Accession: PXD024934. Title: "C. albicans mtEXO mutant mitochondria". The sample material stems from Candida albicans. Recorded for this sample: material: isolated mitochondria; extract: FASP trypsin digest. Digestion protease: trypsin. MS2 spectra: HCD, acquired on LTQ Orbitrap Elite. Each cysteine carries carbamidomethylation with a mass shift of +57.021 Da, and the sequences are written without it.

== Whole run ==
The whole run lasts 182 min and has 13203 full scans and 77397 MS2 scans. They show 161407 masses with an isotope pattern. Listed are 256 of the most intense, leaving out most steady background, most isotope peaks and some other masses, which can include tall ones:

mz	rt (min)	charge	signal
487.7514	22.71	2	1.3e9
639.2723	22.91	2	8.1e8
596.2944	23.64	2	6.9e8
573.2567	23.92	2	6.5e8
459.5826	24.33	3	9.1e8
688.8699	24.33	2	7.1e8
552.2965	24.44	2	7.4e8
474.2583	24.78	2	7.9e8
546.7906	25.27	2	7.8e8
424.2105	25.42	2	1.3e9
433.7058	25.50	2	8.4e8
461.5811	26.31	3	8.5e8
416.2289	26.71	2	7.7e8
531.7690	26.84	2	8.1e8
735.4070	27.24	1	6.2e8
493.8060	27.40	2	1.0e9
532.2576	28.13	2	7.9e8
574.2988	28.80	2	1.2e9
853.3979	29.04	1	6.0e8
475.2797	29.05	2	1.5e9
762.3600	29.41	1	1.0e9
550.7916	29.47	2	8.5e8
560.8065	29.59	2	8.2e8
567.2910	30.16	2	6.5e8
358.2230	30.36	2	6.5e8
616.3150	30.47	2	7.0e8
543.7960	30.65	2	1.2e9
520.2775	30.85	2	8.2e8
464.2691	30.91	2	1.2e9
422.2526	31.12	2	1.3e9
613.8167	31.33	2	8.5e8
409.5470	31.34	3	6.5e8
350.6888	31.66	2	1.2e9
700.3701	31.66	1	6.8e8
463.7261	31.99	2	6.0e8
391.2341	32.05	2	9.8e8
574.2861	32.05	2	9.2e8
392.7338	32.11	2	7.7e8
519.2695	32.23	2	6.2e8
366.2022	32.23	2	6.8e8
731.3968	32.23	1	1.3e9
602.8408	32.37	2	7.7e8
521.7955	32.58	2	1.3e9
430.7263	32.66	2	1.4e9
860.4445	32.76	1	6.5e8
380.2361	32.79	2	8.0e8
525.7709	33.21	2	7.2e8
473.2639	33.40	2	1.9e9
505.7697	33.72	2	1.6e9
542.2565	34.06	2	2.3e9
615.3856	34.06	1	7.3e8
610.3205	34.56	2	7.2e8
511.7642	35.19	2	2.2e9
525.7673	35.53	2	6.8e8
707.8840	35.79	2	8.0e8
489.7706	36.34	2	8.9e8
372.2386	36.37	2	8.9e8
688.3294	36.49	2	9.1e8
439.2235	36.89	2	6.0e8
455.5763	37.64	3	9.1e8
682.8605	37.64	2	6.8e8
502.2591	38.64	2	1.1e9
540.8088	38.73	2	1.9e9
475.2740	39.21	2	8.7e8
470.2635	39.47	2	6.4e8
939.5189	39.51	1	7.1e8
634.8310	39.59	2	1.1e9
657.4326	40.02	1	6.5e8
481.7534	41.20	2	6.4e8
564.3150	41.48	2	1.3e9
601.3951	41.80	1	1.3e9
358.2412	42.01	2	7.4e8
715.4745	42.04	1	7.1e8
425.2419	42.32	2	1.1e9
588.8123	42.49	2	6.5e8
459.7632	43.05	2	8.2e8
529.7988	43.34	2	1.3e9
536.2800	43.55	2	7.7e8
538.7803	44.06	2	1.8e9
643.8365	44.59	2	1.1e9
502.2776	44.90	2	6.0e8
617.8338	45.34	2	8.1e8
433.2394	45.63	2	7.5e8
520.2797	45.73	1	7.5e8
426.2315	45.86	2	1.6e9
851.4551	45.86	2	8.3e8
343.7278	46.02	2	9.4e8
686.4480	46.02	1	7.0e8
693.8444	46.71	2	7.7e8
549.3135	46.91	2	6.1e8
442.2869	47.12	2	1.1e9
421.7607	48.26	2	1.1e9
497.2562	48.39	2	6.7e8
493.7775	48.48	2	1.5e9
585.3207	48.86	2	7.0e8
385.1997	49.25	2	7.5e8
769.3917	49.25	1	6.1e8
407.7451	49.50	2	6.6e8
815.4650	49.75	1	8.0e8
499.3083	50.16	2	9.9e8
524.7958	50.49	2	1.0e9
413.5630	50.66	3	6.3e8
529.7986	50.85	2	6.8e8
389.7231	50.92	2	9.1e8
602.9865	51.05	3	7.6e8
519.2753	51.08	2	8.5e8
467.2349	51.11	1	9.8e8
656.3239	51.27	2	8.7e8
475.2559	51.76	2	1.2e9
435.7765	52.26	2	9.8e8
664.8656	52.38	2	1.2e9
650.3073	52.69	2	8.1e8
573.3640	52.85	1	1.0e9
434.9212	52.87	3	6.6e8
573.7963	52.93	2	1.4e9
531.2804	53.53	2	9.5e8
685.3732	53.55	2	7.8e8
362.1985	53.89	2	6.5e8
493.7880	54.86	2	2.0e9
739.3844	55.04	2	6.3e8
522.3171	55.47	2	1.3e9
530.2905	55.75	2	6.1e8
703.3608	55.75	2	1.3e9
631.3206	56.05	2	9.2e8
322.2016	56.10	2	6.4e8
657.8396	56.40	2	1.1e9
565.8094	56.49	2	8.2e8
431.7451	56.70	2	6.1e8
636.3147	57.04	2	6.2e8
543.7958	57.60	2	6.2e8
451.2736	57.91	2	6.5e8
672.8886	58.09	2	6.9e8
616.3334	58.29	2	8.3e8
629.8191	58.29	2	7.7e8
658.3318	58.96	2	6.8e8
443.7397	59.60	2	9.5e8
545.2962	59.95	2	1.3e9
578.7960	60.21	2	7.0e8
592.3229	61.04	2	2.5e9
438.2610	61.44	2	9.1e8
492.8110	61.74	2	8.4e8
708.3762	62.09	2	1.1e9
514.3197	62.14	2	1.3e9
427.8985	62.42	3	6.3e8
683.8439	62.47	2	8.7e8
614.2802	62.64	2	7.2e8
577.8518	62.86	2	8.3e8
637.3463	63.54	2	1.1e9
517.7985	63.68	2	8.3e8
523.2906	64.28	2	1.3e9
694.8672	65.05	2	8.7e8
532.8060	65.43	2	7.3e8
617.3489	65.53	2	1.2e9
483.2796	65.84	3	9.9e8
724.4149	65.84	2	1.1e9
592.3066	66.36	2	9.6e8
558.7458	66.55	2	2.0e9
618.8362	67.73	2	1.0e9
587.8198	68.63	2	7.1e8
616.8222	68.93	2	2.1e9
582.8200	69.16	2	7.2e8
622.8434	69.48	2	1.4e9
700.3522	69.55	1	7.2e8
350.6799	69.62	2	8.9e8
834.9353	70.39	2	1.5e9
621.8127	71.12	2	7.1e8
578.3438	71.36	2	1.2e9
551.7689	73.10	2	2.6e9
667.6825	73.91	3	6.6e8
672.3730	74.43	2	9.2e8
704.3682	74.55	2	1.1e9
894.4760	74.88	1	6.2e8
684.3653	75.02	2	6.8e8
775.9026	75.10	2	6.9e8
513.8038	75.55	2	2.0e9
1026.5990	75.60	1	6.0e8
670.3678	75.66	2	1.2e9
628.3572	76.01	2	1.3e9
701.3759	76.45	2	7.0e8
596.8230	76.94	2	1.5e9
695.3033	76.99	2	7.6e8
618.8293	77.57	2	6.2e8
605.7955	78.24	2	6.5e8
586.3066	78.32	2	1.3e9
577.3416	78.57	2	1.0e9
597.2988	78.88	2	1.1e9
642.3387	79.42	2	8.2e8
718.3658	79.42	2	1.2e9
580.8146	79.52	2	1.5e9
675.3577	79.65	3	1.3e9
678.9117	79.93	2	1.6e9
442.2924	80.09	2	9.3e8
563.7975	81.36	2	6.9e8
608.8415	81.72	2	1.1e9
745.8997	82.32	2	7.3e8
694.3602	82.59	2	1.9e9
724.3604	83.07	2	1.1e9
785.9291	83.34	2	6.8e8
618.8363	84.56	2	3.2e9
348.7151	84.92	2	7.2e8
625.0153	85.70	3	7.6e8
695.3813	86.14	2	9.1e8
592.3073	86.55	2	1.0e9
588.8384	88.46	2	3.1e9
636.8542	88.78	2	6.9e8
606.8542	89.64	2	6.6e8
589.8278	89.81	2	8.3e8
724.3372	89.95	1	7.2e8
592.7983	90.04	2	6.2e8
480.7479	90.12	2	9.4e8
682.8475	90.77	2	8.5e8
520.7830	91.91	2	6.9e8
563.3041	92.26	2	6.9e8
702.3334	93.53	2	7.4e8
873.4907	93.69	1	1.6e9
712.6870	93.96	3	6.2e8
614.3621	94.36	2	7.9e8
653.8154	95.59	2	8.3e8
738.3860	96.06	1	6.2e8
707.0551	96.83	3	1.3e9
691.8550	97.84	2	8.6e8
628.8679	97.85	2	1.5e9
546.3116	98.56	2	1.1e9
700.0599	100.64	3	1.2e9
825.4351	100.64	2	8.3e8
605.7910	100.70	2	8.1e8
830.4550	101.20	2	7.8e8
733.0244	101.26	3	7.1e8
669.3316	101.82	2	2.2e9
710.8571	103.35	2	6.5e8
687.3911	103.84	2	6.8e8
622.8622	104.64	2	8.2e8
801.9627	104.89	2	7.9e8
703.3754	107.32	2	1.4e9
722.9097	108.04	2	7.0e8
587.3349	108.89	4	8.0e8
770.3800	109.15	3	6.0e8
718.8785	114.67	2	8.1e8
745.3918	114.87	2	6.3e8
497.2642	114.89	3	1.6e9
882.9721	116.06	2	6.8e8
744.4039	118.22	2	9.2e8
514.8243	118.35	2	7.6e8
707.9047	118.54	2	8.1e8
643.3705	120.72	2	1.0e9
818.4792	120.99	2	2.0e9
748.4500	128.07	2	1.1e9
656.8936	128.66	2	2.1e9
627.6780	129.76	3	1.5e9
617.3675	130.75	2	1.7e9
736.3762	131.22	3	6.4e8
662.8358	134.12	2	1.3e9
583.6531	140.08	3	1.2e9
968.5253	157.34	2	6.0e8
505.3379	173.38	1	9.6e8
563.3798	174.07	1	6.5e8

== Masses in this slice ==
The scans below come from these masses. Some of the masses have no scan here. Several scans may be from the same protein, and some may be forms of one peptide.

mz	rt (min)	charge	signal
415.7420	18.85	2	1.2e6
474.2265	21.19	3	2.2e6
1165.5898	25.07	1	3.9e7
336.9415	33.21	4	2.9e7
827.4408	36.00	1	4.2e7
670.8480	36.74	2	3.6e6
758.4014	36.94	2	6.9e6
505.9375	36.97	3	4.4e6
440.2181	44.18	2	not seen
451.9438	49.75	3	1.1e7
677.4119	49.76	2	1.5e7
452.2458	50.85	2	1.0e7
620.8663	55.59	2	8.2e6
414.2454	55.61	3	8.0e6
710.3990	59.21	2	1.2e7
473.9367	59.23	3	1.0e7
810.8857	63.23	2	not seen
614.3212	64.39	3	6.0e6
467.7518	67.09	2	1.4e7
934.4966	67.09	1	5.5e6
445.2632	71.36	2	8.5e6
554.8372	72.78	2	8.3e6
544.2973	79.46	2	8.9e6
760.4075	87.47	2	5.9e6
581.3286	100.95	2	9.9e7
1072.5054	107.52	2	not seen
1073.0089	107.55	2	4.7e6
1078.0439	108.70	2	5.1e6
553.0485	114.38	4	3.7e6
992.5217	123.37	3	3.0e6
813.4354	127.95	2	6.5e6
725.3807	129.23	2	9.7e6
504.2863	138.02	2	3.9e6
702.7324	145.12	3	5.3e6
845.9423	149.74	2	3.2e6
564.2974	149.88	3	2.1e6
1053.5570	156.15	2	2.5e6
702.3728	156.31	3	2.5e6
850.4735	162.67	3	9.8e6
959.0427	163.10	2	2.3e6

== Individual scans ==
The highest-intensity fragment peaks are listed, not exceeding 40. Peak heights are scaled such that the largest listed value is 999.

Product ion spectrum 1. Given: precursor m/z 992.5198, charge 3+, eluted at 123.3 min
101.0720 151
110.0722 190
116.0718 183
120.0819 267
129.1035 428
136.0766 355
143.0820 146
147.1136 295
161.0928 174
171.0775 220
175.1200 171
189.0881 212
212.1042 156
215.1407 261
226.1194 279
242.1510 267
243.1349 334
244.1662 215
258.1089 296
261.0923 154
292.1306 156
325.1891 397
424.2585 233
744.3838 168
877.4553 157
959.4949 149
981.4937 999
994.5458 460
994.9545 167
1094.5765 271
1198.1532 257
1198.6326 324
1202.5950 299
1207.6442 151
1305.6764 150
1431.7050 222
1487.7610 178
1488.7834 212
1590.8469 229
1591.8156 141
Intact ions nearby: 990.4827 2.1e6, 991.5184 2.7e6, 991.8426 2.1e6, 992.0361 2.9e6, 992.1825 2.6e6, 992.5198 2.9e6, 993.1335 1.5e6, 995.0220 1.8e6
Peak annotations: y1 = 147.1136, y13 = 1590.8469, y20(2+) = 1198.1532, y23(2+) = 1305.6764, b2 = 189.0881, y1-H2O = 129.1035, b2-H2O = 171.0775, b3-H2O = 258.1089, a2 = 161.0928, immonium Q = 101.0720, immonium H = 110.0722, immonium Y = 136.0766
Call: STSSGSAPLSEHLKPLLESEYQEIIEK as its M+3 isotope (prob. 60%)

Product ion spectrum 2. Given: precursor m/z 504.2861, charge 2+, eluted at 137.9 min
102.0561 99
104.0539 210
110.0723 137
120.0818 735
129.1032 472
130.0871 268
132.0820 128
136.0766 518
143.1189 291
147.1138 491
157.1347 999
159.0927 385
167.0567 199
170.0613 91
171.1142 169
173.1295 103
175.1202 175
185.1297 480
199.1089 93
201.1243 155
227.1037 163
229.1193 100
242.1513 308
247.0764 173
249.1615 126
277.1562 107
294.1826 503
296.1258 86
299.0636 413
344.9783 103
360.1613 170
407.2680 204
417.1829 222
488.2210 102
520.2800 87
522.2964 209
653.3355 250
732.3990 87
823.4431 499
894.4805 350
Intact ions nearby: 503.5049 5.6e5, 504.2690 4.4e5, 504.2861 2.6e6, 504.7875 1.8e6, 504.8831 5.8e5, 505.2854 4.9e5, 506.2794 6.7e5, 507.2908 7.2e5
Peak annotations: y1 = 147.1138, y2 = 294.1826, y3 = 407.2680, y4 = 522.2964, y5 = 653.3355, y7 = 823.4431, y8 = 894.4805, b2 = 185.1297, b3 = 242.1513, y1-H2O = 129.1032, y1-NH3 = 130.0871, y2-NH3 = 277.1562, a2 = 157.1347, int GL-CO = 143.1189, int GL = 171.1142, int DL-CO = 201.1243, int DL = 229.1193, int MD = 247.0764, int LMD = 360.1613, int GLMD = 417.1829, immonium M = 104.0539, immonium F = 120.0818
Call: LAGLMDLFK (prob. 99%)

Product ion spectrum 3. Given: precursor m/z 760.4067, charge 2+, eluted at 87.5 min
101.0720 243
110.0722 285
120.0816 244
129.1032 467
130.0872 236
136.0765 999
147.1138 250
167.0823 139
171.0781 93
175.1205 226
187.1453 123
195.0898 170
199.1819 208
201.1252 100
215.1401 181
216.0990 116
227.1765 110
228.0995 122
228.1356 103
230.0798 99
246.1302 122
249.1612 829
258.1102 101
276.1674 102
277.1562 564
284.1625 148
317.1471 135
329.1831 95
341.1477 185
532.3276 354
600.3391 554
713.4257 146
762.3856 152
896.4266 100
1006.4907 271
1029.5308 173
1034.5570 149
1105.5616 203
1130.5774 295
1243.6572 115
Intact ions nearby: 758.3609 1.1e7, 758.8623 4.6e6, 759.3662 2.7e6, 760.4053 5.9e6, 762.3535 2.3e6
Peak annotations: y1 = 147.1138, y5 = 600.3391, y6 = 713.4257, y9 = 1029.5308, y10 = 1130.5774, y11 = 1243.6572, b2 = 277.1562, y1-H2O = 129.1032, y1-NH3 = 130.0872, a2 = 249.1612, int IT-CO = 187.1453, int IT = 215.1401, int ND = 230.0798, int PDQ = 341.1477, immonium Q = 101.0720, immonium Y = 136.0765
Call: IYITSNDLPDQIK (prob. 99%)

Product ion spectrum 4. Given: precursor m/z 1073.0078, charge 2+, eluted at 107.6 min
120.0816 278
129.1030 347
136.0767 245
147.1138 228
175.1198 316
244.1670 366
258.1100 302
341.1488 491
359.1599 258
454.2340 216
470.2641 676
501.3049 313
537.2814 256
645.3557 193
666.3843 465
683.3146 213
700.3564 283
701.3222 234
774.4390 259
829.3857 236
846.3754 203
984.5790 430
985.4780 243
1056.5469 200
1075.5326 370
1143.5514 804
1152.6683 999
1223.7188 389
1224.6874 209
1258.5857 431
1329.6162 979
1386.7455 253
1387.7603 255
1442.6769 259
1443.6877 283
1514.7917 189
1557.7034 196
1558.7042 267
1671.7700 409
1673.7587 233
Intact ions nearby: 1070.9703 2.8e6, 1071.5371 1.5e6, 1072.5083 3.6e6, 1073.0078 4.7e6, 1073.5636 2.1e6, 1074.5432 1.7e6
Peak annotations: y1 = 175.1198, y4 = 537.2814, y5 = 700.3564, y6 = 829.3857, y8 = 985.4780, y10 = 1143.5514, y11 = 1258.5857, y12 = 1329.6162, y13 = 1442.6769, y14 = 1557.7034, y15 = 1671.7700, b3 = 258.1100, b4 = 359.1599, b7 = 701.3222, b15 = 1443.6877, y5-NH3 = 683.3146, b4-H2O = 341.1488, b5-H2O = 454.2340, immonium F = 120.0816, immonium Y = 136.0767, y14 isotope = 1558.7042
Call: AGETINDIADGTGVEYTFNR as its M+2 isotope (prob. 99%)

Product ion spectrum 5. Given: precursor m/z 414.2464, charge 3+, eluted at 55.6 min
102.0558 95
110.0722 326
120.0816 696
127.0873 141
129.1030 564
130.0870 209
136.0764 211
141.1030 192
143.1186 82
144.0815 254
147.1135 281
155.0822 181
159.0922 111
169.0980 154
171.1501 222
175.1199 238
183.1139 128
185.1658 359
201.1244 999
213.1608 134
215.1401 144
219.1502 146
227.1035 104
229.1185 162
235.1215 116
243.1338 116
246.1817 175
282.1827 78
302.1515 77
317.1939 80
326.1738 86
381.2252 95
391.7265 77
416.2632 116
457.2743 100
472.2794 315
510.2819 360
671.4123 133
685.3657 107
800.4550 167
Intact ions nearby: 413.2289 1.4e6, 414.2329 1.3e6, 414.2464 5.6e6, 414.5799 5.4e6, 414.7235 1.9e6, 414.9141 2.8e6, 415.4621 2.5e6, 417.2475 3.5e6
Peak annotations: y1 = 147.1135, y2 = 246.1817, y4 = 472.2794, y6 = 671.4123, y7 = 800.4550, y8(2+) = 457.2743, b2 = 229.1185, y1-H2O = 129.1030, y1-NH3 = 130.0870, y7-H2O(2+) = 391.7265, a2 = 201.1244, int PEV = 326.1738, immonium E = 102.0558
Call: DLVLEAKPEVK (prob. 99%)

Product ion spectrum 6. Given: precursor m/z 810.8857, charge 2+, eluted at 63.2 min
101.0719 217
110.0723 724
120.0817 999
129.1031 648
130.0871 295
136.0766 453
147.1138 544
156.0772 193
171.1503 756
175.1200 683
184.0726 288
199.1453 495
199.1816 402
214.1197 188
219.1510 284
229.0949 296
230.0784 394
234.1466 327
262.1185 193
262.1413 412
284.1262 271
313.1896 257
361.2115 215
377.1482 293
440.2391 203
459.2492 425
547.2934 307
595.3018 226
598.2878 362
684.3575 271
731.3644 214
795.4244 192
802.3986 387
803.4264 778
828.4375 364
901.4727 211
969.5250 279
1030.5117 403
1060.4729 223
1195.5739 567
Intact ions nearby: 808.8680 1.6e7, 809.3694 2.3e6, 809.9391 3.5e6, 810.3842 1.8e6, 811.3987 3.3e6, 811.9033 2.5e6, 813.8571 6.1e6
Peak annotations: y1 = 175.1200, y6 = 731.3644, y7 = 802.3986, y8 = 901.4727, y9 = 1030.5117, b2 = 230.0784, b3 = 377.1482, immonium H = 110.0723, immonium F = 120.0817
Call: NDFNVEVAHGNFTR as its M+1 isotope (prob. 99%)

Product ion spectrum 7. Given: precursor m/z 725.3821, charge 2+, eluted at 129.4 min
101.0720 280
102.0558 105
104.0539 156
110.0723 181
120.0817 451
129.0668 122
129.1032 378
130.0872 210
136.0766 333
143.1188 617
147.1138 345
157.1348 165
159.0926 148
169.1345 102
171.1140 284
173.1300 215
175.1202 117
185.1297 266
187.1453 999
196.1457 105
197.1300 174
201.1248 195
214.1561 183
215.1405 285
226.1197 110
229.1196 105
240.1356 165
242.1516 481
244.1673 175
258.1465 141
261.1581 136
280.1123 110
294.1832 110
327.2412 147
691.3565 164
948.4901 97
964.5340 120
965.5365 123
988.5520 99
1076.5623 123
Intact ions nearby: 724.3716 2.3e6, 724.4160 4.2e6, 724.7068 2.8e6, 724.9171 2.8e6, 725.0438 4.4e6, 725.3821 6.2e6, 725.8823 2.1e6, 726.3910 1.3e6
Peak annotations: y1 = 147.1138, y2 = 261.1581, b2 = 215.1405, y1-H2O = 129.1032, y1-NH3 = 130.0872, b2-H2O = 197.1300, a2 = 187.1453, immonium E = 102.0558, immonium F = 120.0817
Call: TIEDIDEFLLNK (prob. 90%)

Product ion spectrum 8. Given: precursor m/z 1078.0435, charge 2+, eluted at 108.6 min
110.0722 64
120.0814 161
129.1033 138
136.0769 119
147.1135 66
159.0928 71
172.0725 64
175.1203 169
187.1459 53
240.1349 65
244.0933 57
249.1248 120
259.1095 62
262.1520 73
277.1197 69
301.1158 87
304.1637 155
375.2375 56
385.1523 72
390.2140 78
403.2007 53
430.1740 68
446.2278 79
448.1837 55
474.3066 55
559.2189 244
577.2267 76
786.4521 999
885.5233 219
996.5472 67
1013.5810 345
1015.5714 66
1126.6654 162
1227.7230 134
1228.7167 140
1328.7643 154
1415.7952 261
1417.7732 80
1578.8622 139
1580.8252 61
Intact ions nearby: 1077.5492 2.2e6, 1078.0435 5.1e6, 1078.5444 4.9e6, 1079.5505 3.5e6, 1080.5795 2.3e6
Peak annotations: y1 = 175.1203, y2 = 262.1520, y3 = 375.2375, y4 = 474.3066, y7 = 786.4521, y8 = 885.5233, y9 = 1013.5810, y10 = 1126.6654, y11 = 1227.7230, y12 = 1328.7643, y13 = 1415.7952, y14 = 1578.8622, b2 = 277.1197, b4 = 448.1837, b5 = 577.2267, y9-NH3 = 996.5472, b2-H2O = 259.1095, b4-H2O = 430.1740, b5-H2O = 559.2189, a2 = 249.1248, int GN = 172.0725, int NE = 244.0933, int GNE = 301.1158, immonium F = 120.0814, immonium Y = 136.0769, y11 isotope = 1228.7167
Call: EFGNEYSTTIQVPSQVLSR (prob. 99%)

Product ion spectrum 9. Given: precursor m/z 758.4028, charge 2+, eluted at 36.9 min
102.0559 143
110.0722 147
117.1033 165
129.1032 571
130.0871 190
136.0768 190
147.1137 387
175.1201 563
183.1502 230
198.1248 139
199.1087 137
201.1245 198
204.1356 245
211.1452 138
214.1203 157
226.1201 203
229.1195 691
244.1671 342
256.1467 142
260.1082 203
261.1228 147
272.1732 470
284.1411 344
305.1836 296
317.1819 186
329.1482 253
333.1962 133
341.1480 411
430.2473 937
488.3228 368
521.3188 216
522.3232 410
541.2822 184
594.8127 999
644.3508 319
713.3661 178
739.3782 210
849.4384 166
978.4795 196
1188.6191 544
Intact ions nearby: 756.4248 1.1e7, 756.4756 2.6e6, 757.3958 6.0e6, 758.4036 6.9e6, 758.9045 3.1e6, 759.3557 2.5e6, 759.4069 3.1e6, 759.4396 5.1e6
Peak annotations: y1 = 147.1137, y7 = 849.4384, y8 = 978.4795, y10 = 1188.6191, y10(2+) = 594.8127, y11(2+) = 644.3508, b2 = 229.1195, y1-H2O = 129.1032, y1-NH3 = 130.0871, a2 = 201.1245, immonium E = 102.0559
Call: IDVPLEKDESKDK (prob. 90%)

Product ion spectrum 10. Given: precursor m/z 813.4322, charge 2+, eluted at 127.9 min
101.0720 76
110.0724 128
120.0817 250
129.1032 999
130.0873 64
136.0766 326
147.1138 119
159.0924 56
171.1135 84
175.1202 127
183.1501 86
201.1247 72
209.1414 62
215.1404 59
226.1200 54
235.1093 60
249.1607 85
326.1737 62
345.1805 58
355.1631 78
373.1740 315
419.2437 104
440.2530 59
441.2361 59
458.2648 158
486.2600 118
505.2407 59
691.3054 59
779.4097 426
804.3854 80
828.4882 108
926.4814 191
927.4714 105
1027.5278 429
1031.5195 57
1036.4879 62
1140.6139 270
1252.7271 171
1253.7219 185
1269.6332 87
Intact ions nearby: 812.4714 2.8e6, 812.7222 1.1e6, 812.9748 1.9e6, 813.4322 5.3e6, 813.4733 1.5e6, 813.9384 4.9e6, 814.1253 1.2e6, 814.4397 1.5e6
Peak annotations: y1 = 175.1202, y7 = 779.4097, y8 = 926.4814, y9 = 1027.5278, y10 = 1140.6139, b2 = 171.1135, b4 = 373.1740, b5 = 486.2600, b4-H2O = 355.1631, a4 = 345.1805, a5 = 458.2648, immonium F = 120.0817
Call: LGSDIITFPSAFTTR (prob. 99%)

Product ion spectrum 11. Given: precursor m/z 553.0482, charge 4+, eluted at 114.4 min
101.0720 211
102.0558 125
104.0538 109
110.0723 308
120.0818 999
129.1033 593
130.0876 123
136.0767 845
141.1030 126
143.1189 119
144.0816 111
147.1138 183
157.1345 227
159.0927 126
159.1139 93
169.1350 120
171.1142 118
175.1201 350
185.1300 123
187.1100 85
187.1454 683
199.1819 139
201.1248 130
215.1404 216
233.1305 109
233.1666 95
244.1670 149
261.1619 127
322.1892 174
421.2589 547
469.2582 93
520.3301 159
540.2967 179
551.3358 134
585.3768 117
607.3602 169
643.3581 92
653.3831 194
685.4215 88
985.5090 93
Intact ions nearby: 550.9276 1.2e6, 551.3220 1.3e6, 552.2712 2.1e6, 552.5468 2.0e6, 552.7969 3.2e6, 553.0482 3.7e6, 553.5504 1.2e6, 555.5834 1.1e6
Peak annotations: y1 = 147.1138, y2 = 244.1670, y5 = 643.3581, y8 = 985.5090, b2 = 215.1404, y1-H2O = 129.1033, y1-NH3 = 130.0876, a2 = 187.1454, immonium E = 102.0558, immonium M = 104.0538, immonium F = 120.0818, immonium Y = 136.0767
Call: TLLMKPYEFVNDLENRPK as its M+2 isotope (prob. 90%)

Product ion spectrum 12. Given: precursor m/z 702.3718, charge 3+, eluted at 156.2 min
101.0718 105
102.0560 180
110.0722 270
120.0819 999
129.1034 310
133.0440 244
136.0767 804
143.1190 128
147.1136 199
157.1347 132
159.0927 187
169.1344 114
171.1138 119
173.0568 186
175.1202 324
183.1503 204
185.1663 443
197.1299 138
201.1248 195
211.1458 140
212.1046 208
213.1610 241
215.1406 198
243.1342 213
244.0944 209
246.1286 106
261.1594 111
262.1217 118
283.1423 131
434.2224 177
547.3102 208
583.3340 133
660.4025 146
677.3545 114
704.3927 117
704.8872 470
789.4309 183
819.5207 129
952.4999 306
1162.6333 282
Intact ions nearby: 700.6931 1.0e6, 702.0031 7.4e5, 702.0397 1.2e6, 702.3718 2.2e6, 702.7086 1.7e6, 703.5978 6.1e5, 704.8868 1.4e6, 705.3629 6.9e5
Peak annotations: y1 = 175.1202, y3 = 434.2224, y4 = 547.3102, y5 = 660.4025, y6 = 789.4309, y7 = 952.4999, y9 = 1162.6333, b2 = 213.1610, a2 = 185.1663, int PI-CO = 183.1503, int PI = 211.1458, int NP = 212.1046, int IE-CO = 215.1406, int IE = 243.1342, int FN = 262.1217, int PNA = 283.1423, immonium E = 102.0560, immonium F = 120.0819, immonium C(cam) = 133.0440, immonium Y = 136.0767
Call: VIEGFNPNAPIYELLVCR as its M+1 isotope (prob. 85%)

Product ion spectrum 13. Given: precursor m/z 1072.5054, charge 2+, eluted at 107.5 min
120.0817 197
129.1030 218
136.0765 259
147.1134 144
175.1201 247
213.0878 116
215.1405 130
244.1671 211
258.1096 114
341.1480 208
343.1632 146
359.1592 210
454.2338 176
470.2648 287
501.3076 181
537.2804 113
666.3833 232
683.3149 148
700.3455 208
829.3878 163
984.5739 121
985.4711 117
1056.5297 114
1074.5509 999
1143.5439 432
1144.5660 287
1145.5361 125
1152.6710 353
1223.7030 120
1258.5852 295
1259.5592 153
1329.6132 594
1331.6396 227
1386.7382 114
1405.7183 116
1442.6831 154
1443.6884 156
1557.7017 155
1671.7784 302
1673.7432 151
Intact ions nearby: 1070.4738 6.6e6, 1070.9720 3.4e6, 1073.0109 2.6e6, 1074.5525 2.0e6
Peak annotations: y1 = 175.1201, y4 = 537.2804, y5 = 700.3455, y6 = 829.3878, y8 = 985.4711, y10 = 1143.5439, y11 = 1258.5852, y12 = 1329.6132, y13 = 1442.6831, y14 = 1557.7017, y15 = 1671.7784, b3 = 258.1096, b4 = 359.1592, b15 = 1443.6884, y5-NH3 = 683.3149, b4-H2O = 341.1480, b5-H2O = 454.2338, int TI = 215.1405, int IND = 343.1632, immonium F = 120.0817, immonium Y = 136.0765
Call: AGETINDIADGTGVEYTFNR as its M+1 isotope (prob. 99%)

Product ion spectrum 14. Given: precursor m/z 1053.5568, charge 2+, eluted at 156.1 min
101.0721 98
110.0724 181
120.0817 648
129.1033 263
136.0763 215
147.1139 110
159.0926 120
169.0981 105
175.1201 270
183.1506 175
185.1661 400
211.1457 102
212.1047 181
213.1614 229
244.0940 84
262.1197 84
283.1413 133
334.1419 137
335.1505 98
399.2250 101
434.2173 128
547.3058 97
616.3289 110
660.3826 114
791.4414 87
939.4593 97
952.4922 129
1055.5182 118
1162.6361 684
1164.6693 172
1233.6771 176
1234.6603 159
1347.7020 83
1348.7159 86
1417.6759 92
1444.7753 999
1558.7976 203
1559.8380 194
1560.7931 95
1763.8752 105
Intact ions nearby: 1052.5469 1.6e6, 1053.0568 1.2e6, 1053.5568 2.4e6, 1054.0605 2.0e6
Peak annotations: y1 = 175.1201, y2 = 335.1505, y3 = 434.2173, y4 = 547.3058, y5 = 660.3826, y7 = 952.4922, y9 = 1162.6361, y10 = 1233.6771, y11 = 1347.7020, y12 = 1444.7753, y13 = 1558.7976, b2 = 213.1614, b4 = 399.2250, a2 = 185.1661, int AP = 169.0981, int PI-CO = 183.1506, int PI = 211.1457, int NP = 212.1047, int FN = 262.1197, int PNA = 283.1413, int EGF = 334.1419, immonium F = 120.0817, immonium Y = 136.0763, y11 isotope = 1348.7159
Call: VIEGFNPNAPIYELLVCR as its M+2 isotope (prob. 98%)

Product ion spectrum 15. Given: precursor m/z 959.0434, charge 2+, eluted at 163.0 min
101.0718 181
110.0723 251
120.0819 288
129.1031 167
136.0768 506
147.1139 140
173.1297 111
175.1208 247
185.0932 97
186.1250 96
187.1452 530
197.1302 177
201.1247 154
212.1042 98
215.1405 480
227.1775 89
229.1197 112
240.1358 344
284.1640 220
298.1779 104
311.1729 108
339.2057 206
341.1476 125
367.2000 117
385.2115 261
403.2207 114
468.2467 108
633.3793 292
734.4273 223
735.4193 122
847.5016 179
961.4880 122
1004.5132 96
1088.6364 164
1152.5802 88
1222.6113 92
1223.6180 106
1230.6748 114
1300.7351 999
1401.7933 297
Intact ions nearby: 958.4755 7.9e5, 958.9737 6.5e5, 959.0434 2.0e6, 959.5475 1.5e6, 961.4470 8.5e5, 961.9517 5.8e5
Peak annotations: y1 = 175.1208, y5 = 633.3793, y6 = 734.4273, y7 = 847.5016, y9 = 1088.6364, y11 = 1300.7351, y12 = 1401.7933, b2 = 215.1405, b4 = 403.2207, b2-H2O = 197.1302, b3-H2O = 284.1640, b4-H2O = 385.2115, a2 = 187.1452, int LS-CO = 173.1297, int LS = 201.1247, int LL = 227.1775, int PDQ = 341.1476, immonium Q = 101.0718, immonium F = 120.0819
Call: TLSTLTPDQLLTPFLTR (prob. 99%)

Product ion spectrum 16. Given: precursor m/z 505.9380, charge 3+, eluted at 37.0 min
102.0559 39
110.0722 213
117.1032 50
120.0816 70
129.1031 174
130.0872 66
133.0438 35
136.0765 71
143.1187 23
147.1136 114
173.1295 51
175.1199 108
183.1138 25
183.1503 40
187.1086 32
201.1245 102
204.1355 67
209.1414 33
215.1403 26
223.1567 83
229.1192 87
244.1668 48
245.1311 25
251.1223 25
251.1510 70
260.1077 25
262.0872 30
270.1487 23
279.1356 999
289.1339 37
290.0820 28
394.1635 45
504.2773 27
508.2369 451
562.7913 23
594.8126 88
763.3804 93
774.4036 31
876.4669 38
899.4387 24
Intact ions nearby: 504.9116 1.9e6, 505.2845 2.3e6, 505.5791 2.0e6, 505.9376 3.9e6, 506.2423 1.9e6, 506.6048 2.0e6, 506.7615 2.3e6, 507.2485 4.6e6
Same neutral mass as scan 9, at another charge and at about the same time. Recurring here: scan 9's b2, y1 and y10(2+).
Peak annotations: y1 = 147.1136, y10(2+) = 594.8126, b2 = 229.1192, y1-H2O = 129.1031, y1-NH3 = 130.0872, y3-NH3(2+) = 187.1086, a2 = 201.1245, immonium E = 102.0559
Call: IDVPLEKDESKDK (prob. 90%)

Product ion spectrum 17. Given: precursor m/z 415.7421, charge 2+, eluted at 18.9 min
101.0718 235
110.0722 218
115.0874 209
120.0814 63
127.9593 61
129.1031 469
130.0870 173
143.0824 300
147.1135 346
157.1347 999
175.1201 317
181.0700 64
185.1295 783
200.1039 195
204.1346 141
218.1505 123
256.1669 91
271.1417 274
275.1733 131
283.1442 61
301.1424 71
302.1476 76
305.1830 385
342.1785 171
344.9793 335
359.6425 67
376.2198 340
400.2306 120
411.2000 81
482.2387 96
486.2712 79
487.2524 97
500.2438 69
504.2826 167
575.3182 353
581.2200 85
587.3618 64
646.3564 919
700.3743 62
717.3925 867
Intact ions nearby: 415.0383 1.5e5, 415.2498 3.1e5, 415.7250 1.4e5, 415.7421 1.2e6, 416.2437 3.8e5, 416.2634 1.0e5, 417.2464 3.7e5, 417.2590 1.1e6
Peak annotations: y1 = 147.1135, y2 = 218.1505, y3 = 305.1830, y4 = 376.2198, y5 = 504.2826, y6 = 575.3182, y7 = 646.3564, y8 = 717.3925, b2 = 185.1295, b3 = 256.1669, y1-H2O = 129.1031, y1-NH3 = 130.0870, y5-H2O = 486.2712, y5-NH3 = 487.2524, a2 = 157.1347, int AA-CO = 115.0874, int AA = 143.0824, int AQ = 200.1039, int AAQ = 271.1417, int AAAQ = 342.1785, immonium Q = 101.0718
Call: IAAAQASAK (prob. 99%)

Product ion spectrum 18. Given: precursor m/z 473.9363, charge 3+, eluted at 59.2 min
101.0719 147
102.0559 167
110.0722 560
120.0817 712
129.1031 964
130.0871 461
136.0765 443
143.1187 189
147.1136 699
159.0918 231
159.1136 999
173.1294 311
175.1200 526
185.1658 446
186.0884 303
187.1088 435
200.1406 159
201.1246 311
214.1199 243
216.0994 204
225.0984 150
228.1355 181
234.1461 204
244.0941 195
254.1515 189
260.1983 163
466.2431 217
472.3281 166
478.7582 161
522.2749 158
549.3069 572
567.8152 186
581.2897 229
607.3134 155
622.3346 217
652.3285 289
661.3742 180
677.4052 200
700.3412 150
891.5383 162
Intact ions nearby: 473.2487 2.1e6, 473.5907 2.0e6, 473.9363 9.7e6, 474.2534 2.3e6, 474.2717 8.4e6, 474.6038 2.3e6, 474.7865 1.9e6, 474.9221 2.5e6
Peak annotations: y1 = 147.1136, y2 = 234.1461, y5 = 549.3069, y6 = 677.4052, y8 = 891.5383, y10(2+) = 567.8152, b2 = 187.1088, y1-H2O = 129.1031, y1-NH3 = 130.0871, a2 = 159.1136, immonium E = 102.0559, immonium F = 120.0817
Call: VSVNETIKPFASK (prob. 99%)

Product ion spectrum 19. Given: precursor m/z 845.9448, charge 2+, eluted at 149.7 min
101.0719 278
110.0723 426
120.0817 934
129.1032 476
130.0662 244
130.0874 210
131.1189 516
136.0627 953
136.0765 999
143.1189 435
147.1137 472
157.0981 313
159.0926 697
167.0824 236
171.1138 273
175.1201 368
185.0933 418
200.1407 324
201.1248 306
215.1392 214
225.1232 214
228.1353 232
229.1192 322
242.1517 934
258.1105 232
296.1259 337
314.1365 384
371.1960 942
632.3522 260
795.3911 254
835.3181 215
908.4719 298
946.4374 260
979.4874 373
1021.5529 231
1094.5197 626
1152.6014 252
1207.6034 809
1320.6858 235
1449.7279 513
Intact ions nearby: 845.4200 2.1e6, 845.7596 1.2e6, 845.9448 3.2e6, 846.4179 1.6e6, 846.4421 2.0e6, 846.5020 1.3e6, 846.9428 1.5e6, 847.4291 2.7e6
Peak annotations: y1 = 175.1201, y8 = 979.4874, y9 = 1094.5197, y10 = 1207.6034, y11 = 1320.6858, y12 = 1449.7279, b2 = 242.1517, b3 = 371.1960, b2-NH3 = 225.1232, immonium Q = 101.0719, immonium F = 120.0817
Call: IQEIIDEVENFVSR (prob. 90%)

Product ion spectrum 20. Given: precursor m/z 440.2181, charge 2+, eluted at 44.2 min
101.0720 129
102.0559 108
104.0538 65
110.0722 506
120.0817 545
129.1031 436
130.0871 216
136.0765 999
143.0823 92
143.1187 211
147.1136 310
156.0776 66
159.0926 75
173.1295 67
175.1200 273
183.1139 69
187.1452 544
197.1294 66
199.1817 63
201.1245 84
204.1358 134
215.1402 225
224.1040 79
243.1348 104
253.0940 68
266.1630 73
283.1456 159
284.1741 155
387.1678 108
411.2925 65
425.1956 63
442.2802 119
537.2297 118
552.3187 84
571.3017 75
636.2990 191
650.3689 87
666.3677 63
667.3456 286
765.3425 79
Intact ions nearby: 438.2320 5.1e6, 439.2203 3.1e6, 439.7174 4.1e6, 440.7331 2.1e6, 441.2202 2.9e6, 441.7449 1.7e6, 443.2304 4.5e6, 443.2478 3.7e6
Peak annotations: y1 = 175.1200, y4 = 537.2297, y5 = 636.2990, y6 = 765.3425, b2 = 243.1348, a2 = 215.1402, immonium E = 102.0559, immonium M = 104.0538
Call: LEVCMAR as its M+1 isotope (prob. 75%)

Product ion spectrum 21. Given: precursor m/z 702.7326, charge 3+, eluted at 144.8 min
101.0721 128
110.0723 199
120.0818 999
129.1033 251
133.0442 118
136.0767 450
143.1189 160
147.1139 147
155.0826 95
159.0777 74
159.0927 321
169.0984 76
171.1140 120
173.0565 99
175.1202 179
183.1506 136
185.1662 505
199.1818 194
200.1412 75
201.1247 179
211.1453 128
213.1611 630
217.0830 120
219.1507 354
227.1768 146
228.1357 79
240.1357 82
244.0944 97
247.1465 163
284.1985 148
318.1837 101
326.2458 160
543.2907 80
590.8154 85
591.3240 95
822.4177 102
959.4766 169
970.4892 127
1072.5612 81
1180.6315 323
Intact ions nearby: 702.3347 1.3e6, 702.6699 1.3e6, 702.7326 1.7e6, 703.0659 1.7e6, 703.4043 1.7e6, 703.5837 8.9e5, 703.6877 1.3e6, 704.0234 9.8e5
Peak annotations: y1 = 147.1139, y8 = 970.4892, y10 = 1180.6315, y10(2+) = 590.8154, b2 = 213.1611, b3 = 326.2458, y1-H2O = 129.1033, a2 = 185.1662, int LLG = 284.1985, immonium H = 110.0723
Call: VLLLGISETPIEDLSHEIK (prob. 90%)

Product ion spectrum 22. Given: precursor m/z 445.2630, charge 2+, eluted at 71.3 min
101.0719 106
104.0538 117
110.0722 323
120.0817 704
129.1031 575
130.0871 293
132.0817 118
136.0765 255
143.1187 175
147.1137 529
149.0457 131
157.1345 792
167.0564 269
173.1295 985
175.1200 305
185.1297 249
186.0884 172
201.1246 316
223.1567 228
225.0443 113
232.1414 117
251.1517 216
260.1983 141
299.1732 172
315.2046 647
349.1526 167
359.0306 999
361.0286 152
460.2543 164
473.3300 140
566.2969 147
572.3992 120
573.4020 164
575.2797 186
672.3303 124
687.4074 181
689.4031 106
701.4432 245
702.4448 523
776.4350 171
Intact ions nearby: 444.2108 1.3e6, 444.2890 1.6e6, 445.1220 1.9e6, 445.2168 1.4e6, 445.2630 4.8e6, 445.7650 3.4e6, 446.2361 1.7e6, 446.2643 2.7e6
Peak annotations: y1 = 147.1137, y3 = 315.2046, y6 = 689.4031, y7 = 776.4350, b2 = 201.1246, y1-H2O = 129.1031, y1-NH3 = 130.0871, a2 = 173.1295, int SFN = 349.1526, immonium F = 120.0817
Call: ISFNIPAK (prob. 99%)
Probably co-isolated: HISIDVPDVEGR/3 at m/z 446.24, with y1 = 175.1200, y2 = 232.1414, b2 = 251.1517, y4 = 460.2543, b5 = 566.2969, y5 = 575.2797, y6 = 672.3303

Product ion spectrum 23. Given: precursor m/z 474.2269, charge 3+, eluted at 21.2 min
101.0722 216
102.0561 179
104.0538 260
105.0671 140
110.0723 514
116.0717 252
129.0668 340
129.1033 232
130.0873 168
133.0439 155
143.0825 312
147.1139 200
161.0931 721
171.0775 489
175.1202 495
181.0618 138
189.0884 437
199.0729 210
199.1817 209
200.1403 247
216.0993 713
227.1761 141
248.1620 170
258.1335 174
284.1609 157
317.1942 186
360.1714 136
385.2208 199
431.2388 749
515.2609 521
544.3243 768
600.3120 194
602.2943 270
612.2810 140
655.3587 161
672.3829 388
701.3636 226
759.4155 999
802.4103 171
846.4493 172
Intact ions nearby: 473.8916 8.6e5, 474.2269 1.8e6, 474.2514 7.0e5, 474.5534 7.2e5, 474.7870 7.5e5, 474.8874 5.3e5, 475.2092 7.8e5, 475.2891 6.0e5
Peak annotations: y1 = 147.1139, y2 = 248.1620, y3 = 385.2208, y5 = 600.3120, y6 = 701.3636, y7 = 802.4103, b2 = 216.0993, y1-H2O = 129.1033, y1-NH3 = 130.0873, y2-NH3(2+) = 116.0717, b2-NH3 = 199.0729, immonium Q = 101.0722, immonium E = 102.0561, immonium H = 110.0723, immonium C(cam) = 133.0439
Call: TNIECTTSQHTK as its M+1 isotope (prob. 99%)

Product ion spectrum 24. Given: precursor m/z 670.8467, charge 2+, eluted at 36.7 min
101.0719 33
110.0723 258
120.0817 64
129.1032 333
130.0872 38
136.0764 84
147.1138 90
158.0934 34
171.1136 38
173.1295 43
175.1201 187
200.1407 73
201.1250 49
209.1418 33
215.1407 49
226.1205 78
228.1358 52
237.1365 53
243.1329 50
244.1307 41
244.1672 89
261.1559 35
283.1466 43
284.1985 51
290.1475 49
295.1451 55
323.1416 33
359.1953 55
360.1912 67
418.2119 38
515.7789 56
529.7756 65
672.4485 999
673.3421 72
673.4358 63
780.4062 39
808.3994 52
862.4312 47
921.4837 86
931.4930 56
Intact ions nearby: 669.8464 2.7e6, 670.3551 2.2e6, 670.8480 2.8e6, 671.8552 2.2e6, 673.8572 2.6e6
Peak annotations: y1 = 147.1138, y1-H2O = 129.1032, y1-NH3 = 130.0872, immonium Q = 101.0719, immonium Y = 136.0764
Call: KYPQIYGTNEK (prob. 60%)

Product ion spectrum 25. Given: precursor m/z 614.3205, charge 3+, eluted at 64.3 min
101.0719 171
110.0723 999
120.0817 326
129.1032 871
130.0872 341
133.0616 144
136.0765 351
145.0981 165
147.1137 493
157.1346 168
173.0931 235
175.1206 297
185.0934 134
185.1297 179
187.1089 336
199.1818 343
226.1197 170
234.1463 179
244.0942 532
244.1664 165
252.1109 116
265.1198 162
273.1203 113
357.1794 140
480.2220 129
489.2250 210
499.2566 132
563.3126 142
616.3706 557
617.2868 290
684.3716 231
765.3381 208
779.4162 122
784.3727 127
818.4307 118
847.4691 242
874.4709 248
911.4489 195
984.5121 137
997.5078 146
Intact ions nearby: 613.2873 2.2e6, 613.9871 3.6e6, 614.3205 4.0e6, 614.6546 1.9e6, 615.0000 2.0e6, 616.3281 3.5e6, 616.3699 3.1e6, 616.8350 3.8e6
Peak annotations: y1 = 147.1137, y2 = 234.1463, y8 = 997.5078, y8(2+) = 499.2566, y1-H2O = 129.1032, y1-NH3 = 130.0872, a2 = 199.1818, int HNVE = 480.2220, immonium Q = 101.0719, immonium H = 110.0723, immonium F = 120.0817, immonium Y = 136.0765
Call: LIHNVEHPQLYDFSK as its M+1 isotope (prob. 45%)

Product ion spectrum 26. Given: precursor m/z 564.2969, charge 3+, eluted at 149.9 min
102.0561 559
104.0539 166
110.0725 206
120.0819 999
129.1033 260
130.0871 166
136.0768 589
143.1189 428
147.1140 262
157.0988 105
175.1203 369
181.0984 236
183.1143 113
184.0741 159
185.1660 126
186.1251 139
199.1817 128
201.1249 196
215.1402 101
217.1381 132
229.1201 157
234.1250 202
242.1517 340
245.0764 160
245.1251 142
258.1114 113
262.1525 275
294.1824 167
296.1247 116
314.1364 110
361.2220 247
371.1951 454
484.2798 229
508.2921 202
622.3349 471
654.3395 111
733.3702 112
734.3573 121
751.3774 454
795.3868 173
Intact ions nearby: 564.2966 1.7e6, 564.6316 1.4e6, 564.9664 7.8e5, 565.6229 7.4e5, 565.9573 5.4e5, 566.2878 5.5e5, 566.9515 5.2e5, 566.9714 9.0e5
The same neutral mass as scan 19, in a different charge state and at about the same time. The peaks in common include that scan's b2, b3 and y1.
Peak annotations: y1 = 175.1203, y2 = 262.1525, y3 = 361.2220, y4 = 508.2921, y5 = 622.3349, y6 = 751.3774, b2 = 242.1517, b3 = 371.1951, b4 = 484.2798, y2-NH3 = 245.1251, y6-H2O = 733.3702, y6-NH3 = 734.3573, int ID-CO = 201.1249, int ID = 229.1201, int DE = 245.0764, int QE = 258.1114, immonium E = 102.0561, immonium F = 120.0819
Call: IQEIIDEVENFVSR (prob. 99%)

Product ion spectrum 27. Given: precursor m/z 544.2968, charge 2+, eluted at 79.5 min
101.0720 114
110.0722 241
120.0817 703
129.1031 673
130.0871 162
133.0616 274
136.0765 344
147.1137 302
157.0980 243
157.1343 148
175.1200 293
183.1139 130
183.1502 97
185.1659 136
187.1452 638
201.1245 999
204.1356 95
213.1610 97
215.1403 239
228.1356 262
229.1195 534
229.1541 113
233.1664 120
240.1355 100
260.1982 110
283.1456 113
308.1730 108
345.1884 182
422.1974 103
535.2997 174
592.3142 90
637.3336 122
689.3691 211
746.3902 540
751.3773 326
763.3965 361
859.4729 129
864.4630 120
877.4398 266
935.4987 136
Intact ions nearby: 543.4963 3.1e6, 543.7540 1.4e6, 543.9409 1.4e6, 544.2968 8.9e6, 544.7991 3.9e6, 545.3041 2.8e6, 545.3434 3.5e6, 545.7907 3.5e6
Peak annotations: y1 = 147.1137, y6 = 592.3142, y7 = 689.3691, y7(2+) = 345.1884, y8 = 746.3902, y9 = 859.4729, b2 = 229.1195, y1-H2O = 129.1031, y1-NH3 = 130.0871, a2 = 201.1245
Call: DLIGPGGSIMK (prob. 99%)

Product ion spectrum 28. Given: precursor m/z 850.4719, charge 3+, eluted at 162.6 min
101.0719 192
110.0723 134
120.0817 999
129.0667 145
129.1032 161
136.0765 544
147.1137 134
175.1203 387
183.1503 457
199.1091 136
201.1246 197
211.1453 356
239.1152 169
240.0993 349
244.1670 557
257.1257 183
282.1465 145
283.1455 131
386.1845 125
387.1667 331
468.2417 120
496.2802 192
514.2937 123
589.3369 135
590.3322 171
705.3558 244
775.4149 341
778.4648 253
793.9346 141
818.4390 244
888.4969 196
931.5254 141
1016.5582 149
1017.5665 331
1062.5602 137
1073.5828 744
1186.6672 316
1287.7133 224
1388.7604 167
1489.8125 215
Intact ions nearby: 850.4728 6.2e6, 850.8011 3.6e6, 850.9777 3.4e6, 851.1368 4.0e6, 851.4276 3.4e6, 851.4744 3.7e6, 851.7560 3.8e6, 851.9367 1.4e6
Peak annotations: y1 = 147.1137, y2 = 244.1670, y18(2+) = 1073.5828, b2 = 257.1257, y1-H2O = 129.1032, b2-H2O = 239.1152, b2-NH3 = 240.0993, b3-H2O = 386.1845, b3-NH3 = 387.1667, a1 = 101.0719, int PIEQ = 468.2417, immonium H = 110.0723, immonium F = 120.0817
Call: QQFLPIEQVFEEHNVLIQLPK (prob. 60%)

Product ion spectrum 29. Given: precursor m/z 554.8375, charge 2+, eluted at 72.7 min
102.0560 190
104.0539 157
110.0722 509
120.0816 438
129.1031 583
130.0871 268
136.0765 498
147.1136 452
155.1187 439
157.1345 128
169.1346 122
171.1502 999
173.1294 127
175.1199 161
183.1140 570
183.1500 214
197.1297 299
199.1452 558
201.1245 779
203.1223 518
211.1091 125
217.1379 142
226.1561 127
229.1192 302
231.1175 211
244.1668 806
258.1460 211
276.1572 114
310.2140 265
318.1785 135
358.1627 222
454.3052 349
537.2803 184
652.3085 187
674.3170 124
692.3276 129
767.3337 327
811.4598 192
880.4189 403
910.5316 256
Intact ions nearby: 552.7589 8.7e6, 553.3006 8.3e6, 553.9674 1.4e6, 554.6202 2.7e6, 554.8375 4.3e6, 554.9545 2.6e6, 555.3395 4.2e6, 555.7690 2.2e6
Peak annotations: y1 = 147.1136, y2 = 244.1668, y4 = 454.3052, y7 = 811.4598, y8 = 910.5316, b2 = 199.1452, y1-H2O = 129.1031, y1-NH3 = 130.0871, y2-H2O = 226.1561, a2 = 171.1502, int VPI = 310.2140, int VEE = 358.1627, immonium E = 102.0560
Call: VVVEEVPIPK (prob. 99%)

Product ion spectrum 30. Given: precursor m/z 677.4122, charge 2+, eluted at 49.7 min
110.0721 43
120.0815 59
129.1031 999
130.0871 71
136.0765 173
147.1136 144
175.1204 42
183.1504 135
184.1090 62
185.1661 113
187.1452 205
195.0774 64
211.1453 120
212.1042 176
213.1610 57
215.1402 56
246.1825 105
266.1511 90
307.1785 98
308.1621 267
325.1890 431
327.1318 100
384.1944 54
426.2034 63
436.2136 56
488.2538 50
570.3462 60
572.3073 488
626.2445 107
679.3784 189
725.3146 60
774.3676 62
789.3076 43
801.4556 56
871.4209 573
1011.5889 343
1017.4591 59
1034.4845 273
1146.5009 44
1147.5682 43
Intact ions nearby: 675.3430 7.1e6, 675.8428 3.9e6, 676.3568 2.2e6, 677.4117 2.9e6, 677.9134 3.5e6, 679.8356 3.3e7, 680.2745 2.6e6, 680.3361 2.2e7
Peak annotations: y1 = 147.1136, y2 = 246.1825, y7 = 801.4556, y9 = 1011.5889, y10(2+) = 570.3462, b2 = 215.1402, y1-H2O = 129.1031, y1-NH3 = 130.0871, a2 = 187.1452
Call: TLKPIIQANEVK (prob. 90%)

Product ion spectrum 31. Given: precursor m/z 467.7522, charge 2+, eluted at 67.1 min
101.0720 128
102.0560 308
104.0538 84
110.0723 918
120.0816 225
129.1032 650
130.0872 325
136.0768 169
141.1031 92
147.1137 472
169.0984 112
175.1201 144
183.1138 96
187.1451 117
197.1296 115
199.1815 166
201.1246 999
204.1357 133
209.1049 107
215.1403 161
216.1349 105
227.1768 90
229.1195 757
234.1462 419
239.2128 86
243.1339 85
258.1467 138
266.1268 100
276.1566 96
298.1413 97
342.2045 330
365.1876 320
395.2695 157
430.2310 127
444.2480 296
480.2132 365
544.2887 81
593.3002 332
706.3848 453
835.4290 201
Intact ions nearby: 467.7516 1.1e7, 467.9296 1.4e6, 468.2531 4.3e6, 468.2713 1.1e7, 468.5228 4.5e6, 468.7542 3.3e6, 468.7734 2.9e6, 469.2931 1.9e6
Peak annotations: y1 = 147.1137, y2 = 234.1462, y3 = 365.1876, y4 = 480.2132, y5 = 593.3002, y6 = 706.3848, y7 = 835.4290, b2 = 229.1195, b3 = 342.2045, y1-H2O = 129.1032, y1-NH3 = 130.0872, y2-H2O = 216.1349, a2 = 201.1246, int IL-CO = 199.1815, int EI-CO = 215.1403, int IL = 227.1768, int EI = 243.1339, immonium E = 102.0560, immonium M = 104.0538
Call: VEILDMSK (prob. 99%)

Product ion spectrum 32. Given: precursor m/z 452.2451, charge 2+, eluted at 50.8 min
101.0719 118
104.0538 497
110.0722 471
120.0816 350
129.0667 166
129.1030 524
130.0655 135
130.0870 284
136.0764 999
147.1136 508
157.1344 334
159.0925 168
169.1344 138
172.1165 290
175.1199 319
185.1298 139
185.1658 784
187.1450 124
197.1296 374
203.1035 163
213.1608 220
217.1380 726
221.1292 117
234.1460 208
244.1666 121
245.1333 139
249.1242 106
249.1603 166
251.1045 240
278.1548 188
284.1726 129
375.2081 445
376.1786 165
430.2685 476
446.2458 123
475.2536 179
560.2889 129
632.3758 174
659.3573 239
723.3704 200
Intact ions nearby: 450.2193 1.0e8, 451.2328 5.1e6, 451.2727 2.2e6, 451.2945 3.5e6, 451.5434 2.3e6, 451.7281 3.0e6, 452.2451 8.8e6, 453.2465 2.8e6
Peak annotations: y1 = 147.1136, y2 = 278.1548, y3 = 375.2081, y4 = 446.2458, y5 = 560.2889, y6 = 659.3573, b2 = 245.1333, y1-H2O = 129.1030, y1-NH3 = 130.0870, a2 = 217.1380, immonium M = 104.0538
Call: MLVNAPMK (prob. 99%)

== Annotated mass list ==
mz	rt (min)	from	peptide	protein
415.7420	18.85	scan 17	IAAAQASAK	K Homology domain-containing protein (A0A1D8PF90)
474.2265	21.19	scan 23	TNIECTTSQHTK as its M+1 isotope	K Homology domain-containing protein (A0A1D8PF90)
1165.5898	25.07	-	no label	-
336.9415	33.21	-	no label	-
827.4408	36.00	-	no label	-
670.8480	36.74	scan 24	KYPQIYGTNEK (uncertain)	Bromo domain-containing protein (A0A1D8PP04), if the peptide is right
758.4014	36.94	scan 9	IDVPLEKDESKDK	K Homology domain-containing protein (A0A1D8PF90)
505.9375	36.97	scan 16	IDVPLEKDESKDK	K Homology domain-containing protein (A0A1D8PF90)
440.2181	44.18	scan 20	LEVCMAR as its M+1 isotope (uncertain)	Bromo domain-containing protein (A0A1D8PP04), if the peptide is right
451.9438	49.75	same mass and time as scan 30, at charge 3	TLKPIIQANEVK	K Homology domain-containing protein (A0A1D8PF90)
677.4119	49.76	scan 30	TLKPIIQANEVK	K Homology domain-containing protein (A0A1D8PF90)
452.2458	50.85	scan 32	MLVNAPMK	BUD2
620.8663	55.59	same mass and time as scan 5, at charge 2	DLVLEAKPEVK	K Homology domain-containing protein (A0A1D8PF90)
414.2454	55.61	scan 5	DLVLEAKPEVK	K Homology domain-containing protein (A0A1D8PF90)
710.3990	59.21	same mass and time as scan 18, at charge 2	VSVNETIKPFASK	K Homology domain-containing protein (A0A1D8PF90)
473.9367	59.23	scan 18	VSVNETIKPFASK	K Homology domain-containing protein (A0A1D8PF90)
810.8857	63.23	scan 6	NDFNVEVAHGNFTR as its M+1 isotope	K Homology domain-containing protein (A0A1D8PF90)
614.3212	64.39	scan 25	LIHNVEHPQLYDFSK as its M+1 isotope (only a guess)	BUD2, if the peptide is right
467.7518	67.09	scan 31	VEILDMSK	K Homology domain-containing protein (A0A1D8PF90)
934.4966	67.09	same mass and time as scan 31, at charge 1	VEILDMSK	K Homology domain-containing protein (A0A1D8PF90)
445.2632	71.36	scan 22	ISFNIPAK	K Homology domain-containing protein (A0A1D8PF90)
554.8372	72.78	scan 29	VVVEEVPIPK	K Homology domain-containing protein (A0A1D8PF90)
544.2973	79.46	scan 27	DLIGPGGSIMK	K Homology domain-containing protein (A0A1D8PF90)
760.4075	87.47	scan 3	IYITSNDLPDQIK	BUD2
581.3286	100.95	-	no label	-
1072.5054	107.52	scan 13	AGETINDIADGTGVEYTFNR as its M+1 isotope	K Homology domain-containing protein (A0A1D8PF90)
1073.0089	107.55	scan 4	AGETINDIADGTGVEYTFNR as its M+2 isotope	K Homology domain-containing protein (A0A1D8PF90)
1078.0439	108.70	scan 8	EFGNEYSTTIQVPSQVLSR	K Homology domain-containing protein (A0A1D8PF90)
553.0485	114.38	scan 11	TLLMKPYEFVNDLENRPK as its M+2 isotope	Bromo domain-containing protein (A0A1D8PP04)
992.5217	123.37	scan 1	STSSGSAPLSEHLKPLLESEYQEIIEK as its M+3 isotope (uncertain)	Bromo domain-containing protein (A0A1D8PP04), if the peptide is right
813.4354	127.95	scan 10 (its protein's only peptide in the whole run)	LGSDIITFPSAFTTR	NIT2 (rests on one peptide)
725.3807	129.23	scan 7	TIEDIDEFLLNK	K Homology domain-containing protein (A0A1D8PF90)
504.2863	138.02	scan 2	LAGLMDLFK	Bromo domain-containing protein (A0A1D8PP04)
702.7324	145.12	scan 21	VLLLGISETPIEDLSHEIK	Bromo domain-containing protein (A0A1D8PP04)
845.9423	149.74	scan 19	IQEIIDEVENFVSR	K Homology domain-containing protein (A0A1D8PF90)
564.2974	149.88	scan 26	IQEIIDEVENFVSR	K Homology domain-containing protein (A0A1D8PF90)
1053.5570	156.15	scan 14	VIEGFNPNAPIYELLVCR as its M+2 isotope	BUD2
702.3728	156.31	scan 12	VIEGFNPNAPIYELLVCR as its M+1 isotope	BUD2
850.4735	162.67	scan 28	QQFLPIEQVFEEHNVLIQLPK (uncertain)	K Homology domain-containing protein (A0A1D8PF90), if the peptide is right
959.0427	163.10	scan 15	TLSTLTPDQLLTPFLTR	BUD2

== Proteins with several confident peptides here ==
- Scans 2, 11 and 21: 3 peptides of Bromo domain-containing protein (CAALFM_C504640CA, A0A1D8PP04). These scans cover residues 843-861, 893-910 and 953-961 of its 1314 residues. Scans 1, 20 and 24 may belong here too.
- Scans 3, 12, 14, 15 and 32: 4 peptides of GTPase activating protein BUD2 (BUD2, Q5A506). These scans cover residues 174-191, 316-332, 571-578 and 788-800 of its 1237 residues. Scan 25 may belong here too.
- Scans 4, 5, 6, 7, 8, 9, 13, 16, 17, 18, 19, 22, 23, 26, 27, 29, 30 and 31: 15 peptides of K Homology domain-containing protein (CAALFM_C111860WA, A0A1D8PF90). These scans cover residues 143-154, 184-191, 203-214, 279-291, 324-334, 344-353, 391-399, 407-414, 495-506, 643-661, 681-693, 826-845, 872-885, 896-906 and 1060-1073 of its 1220 residues. Scan 28 may belong here too.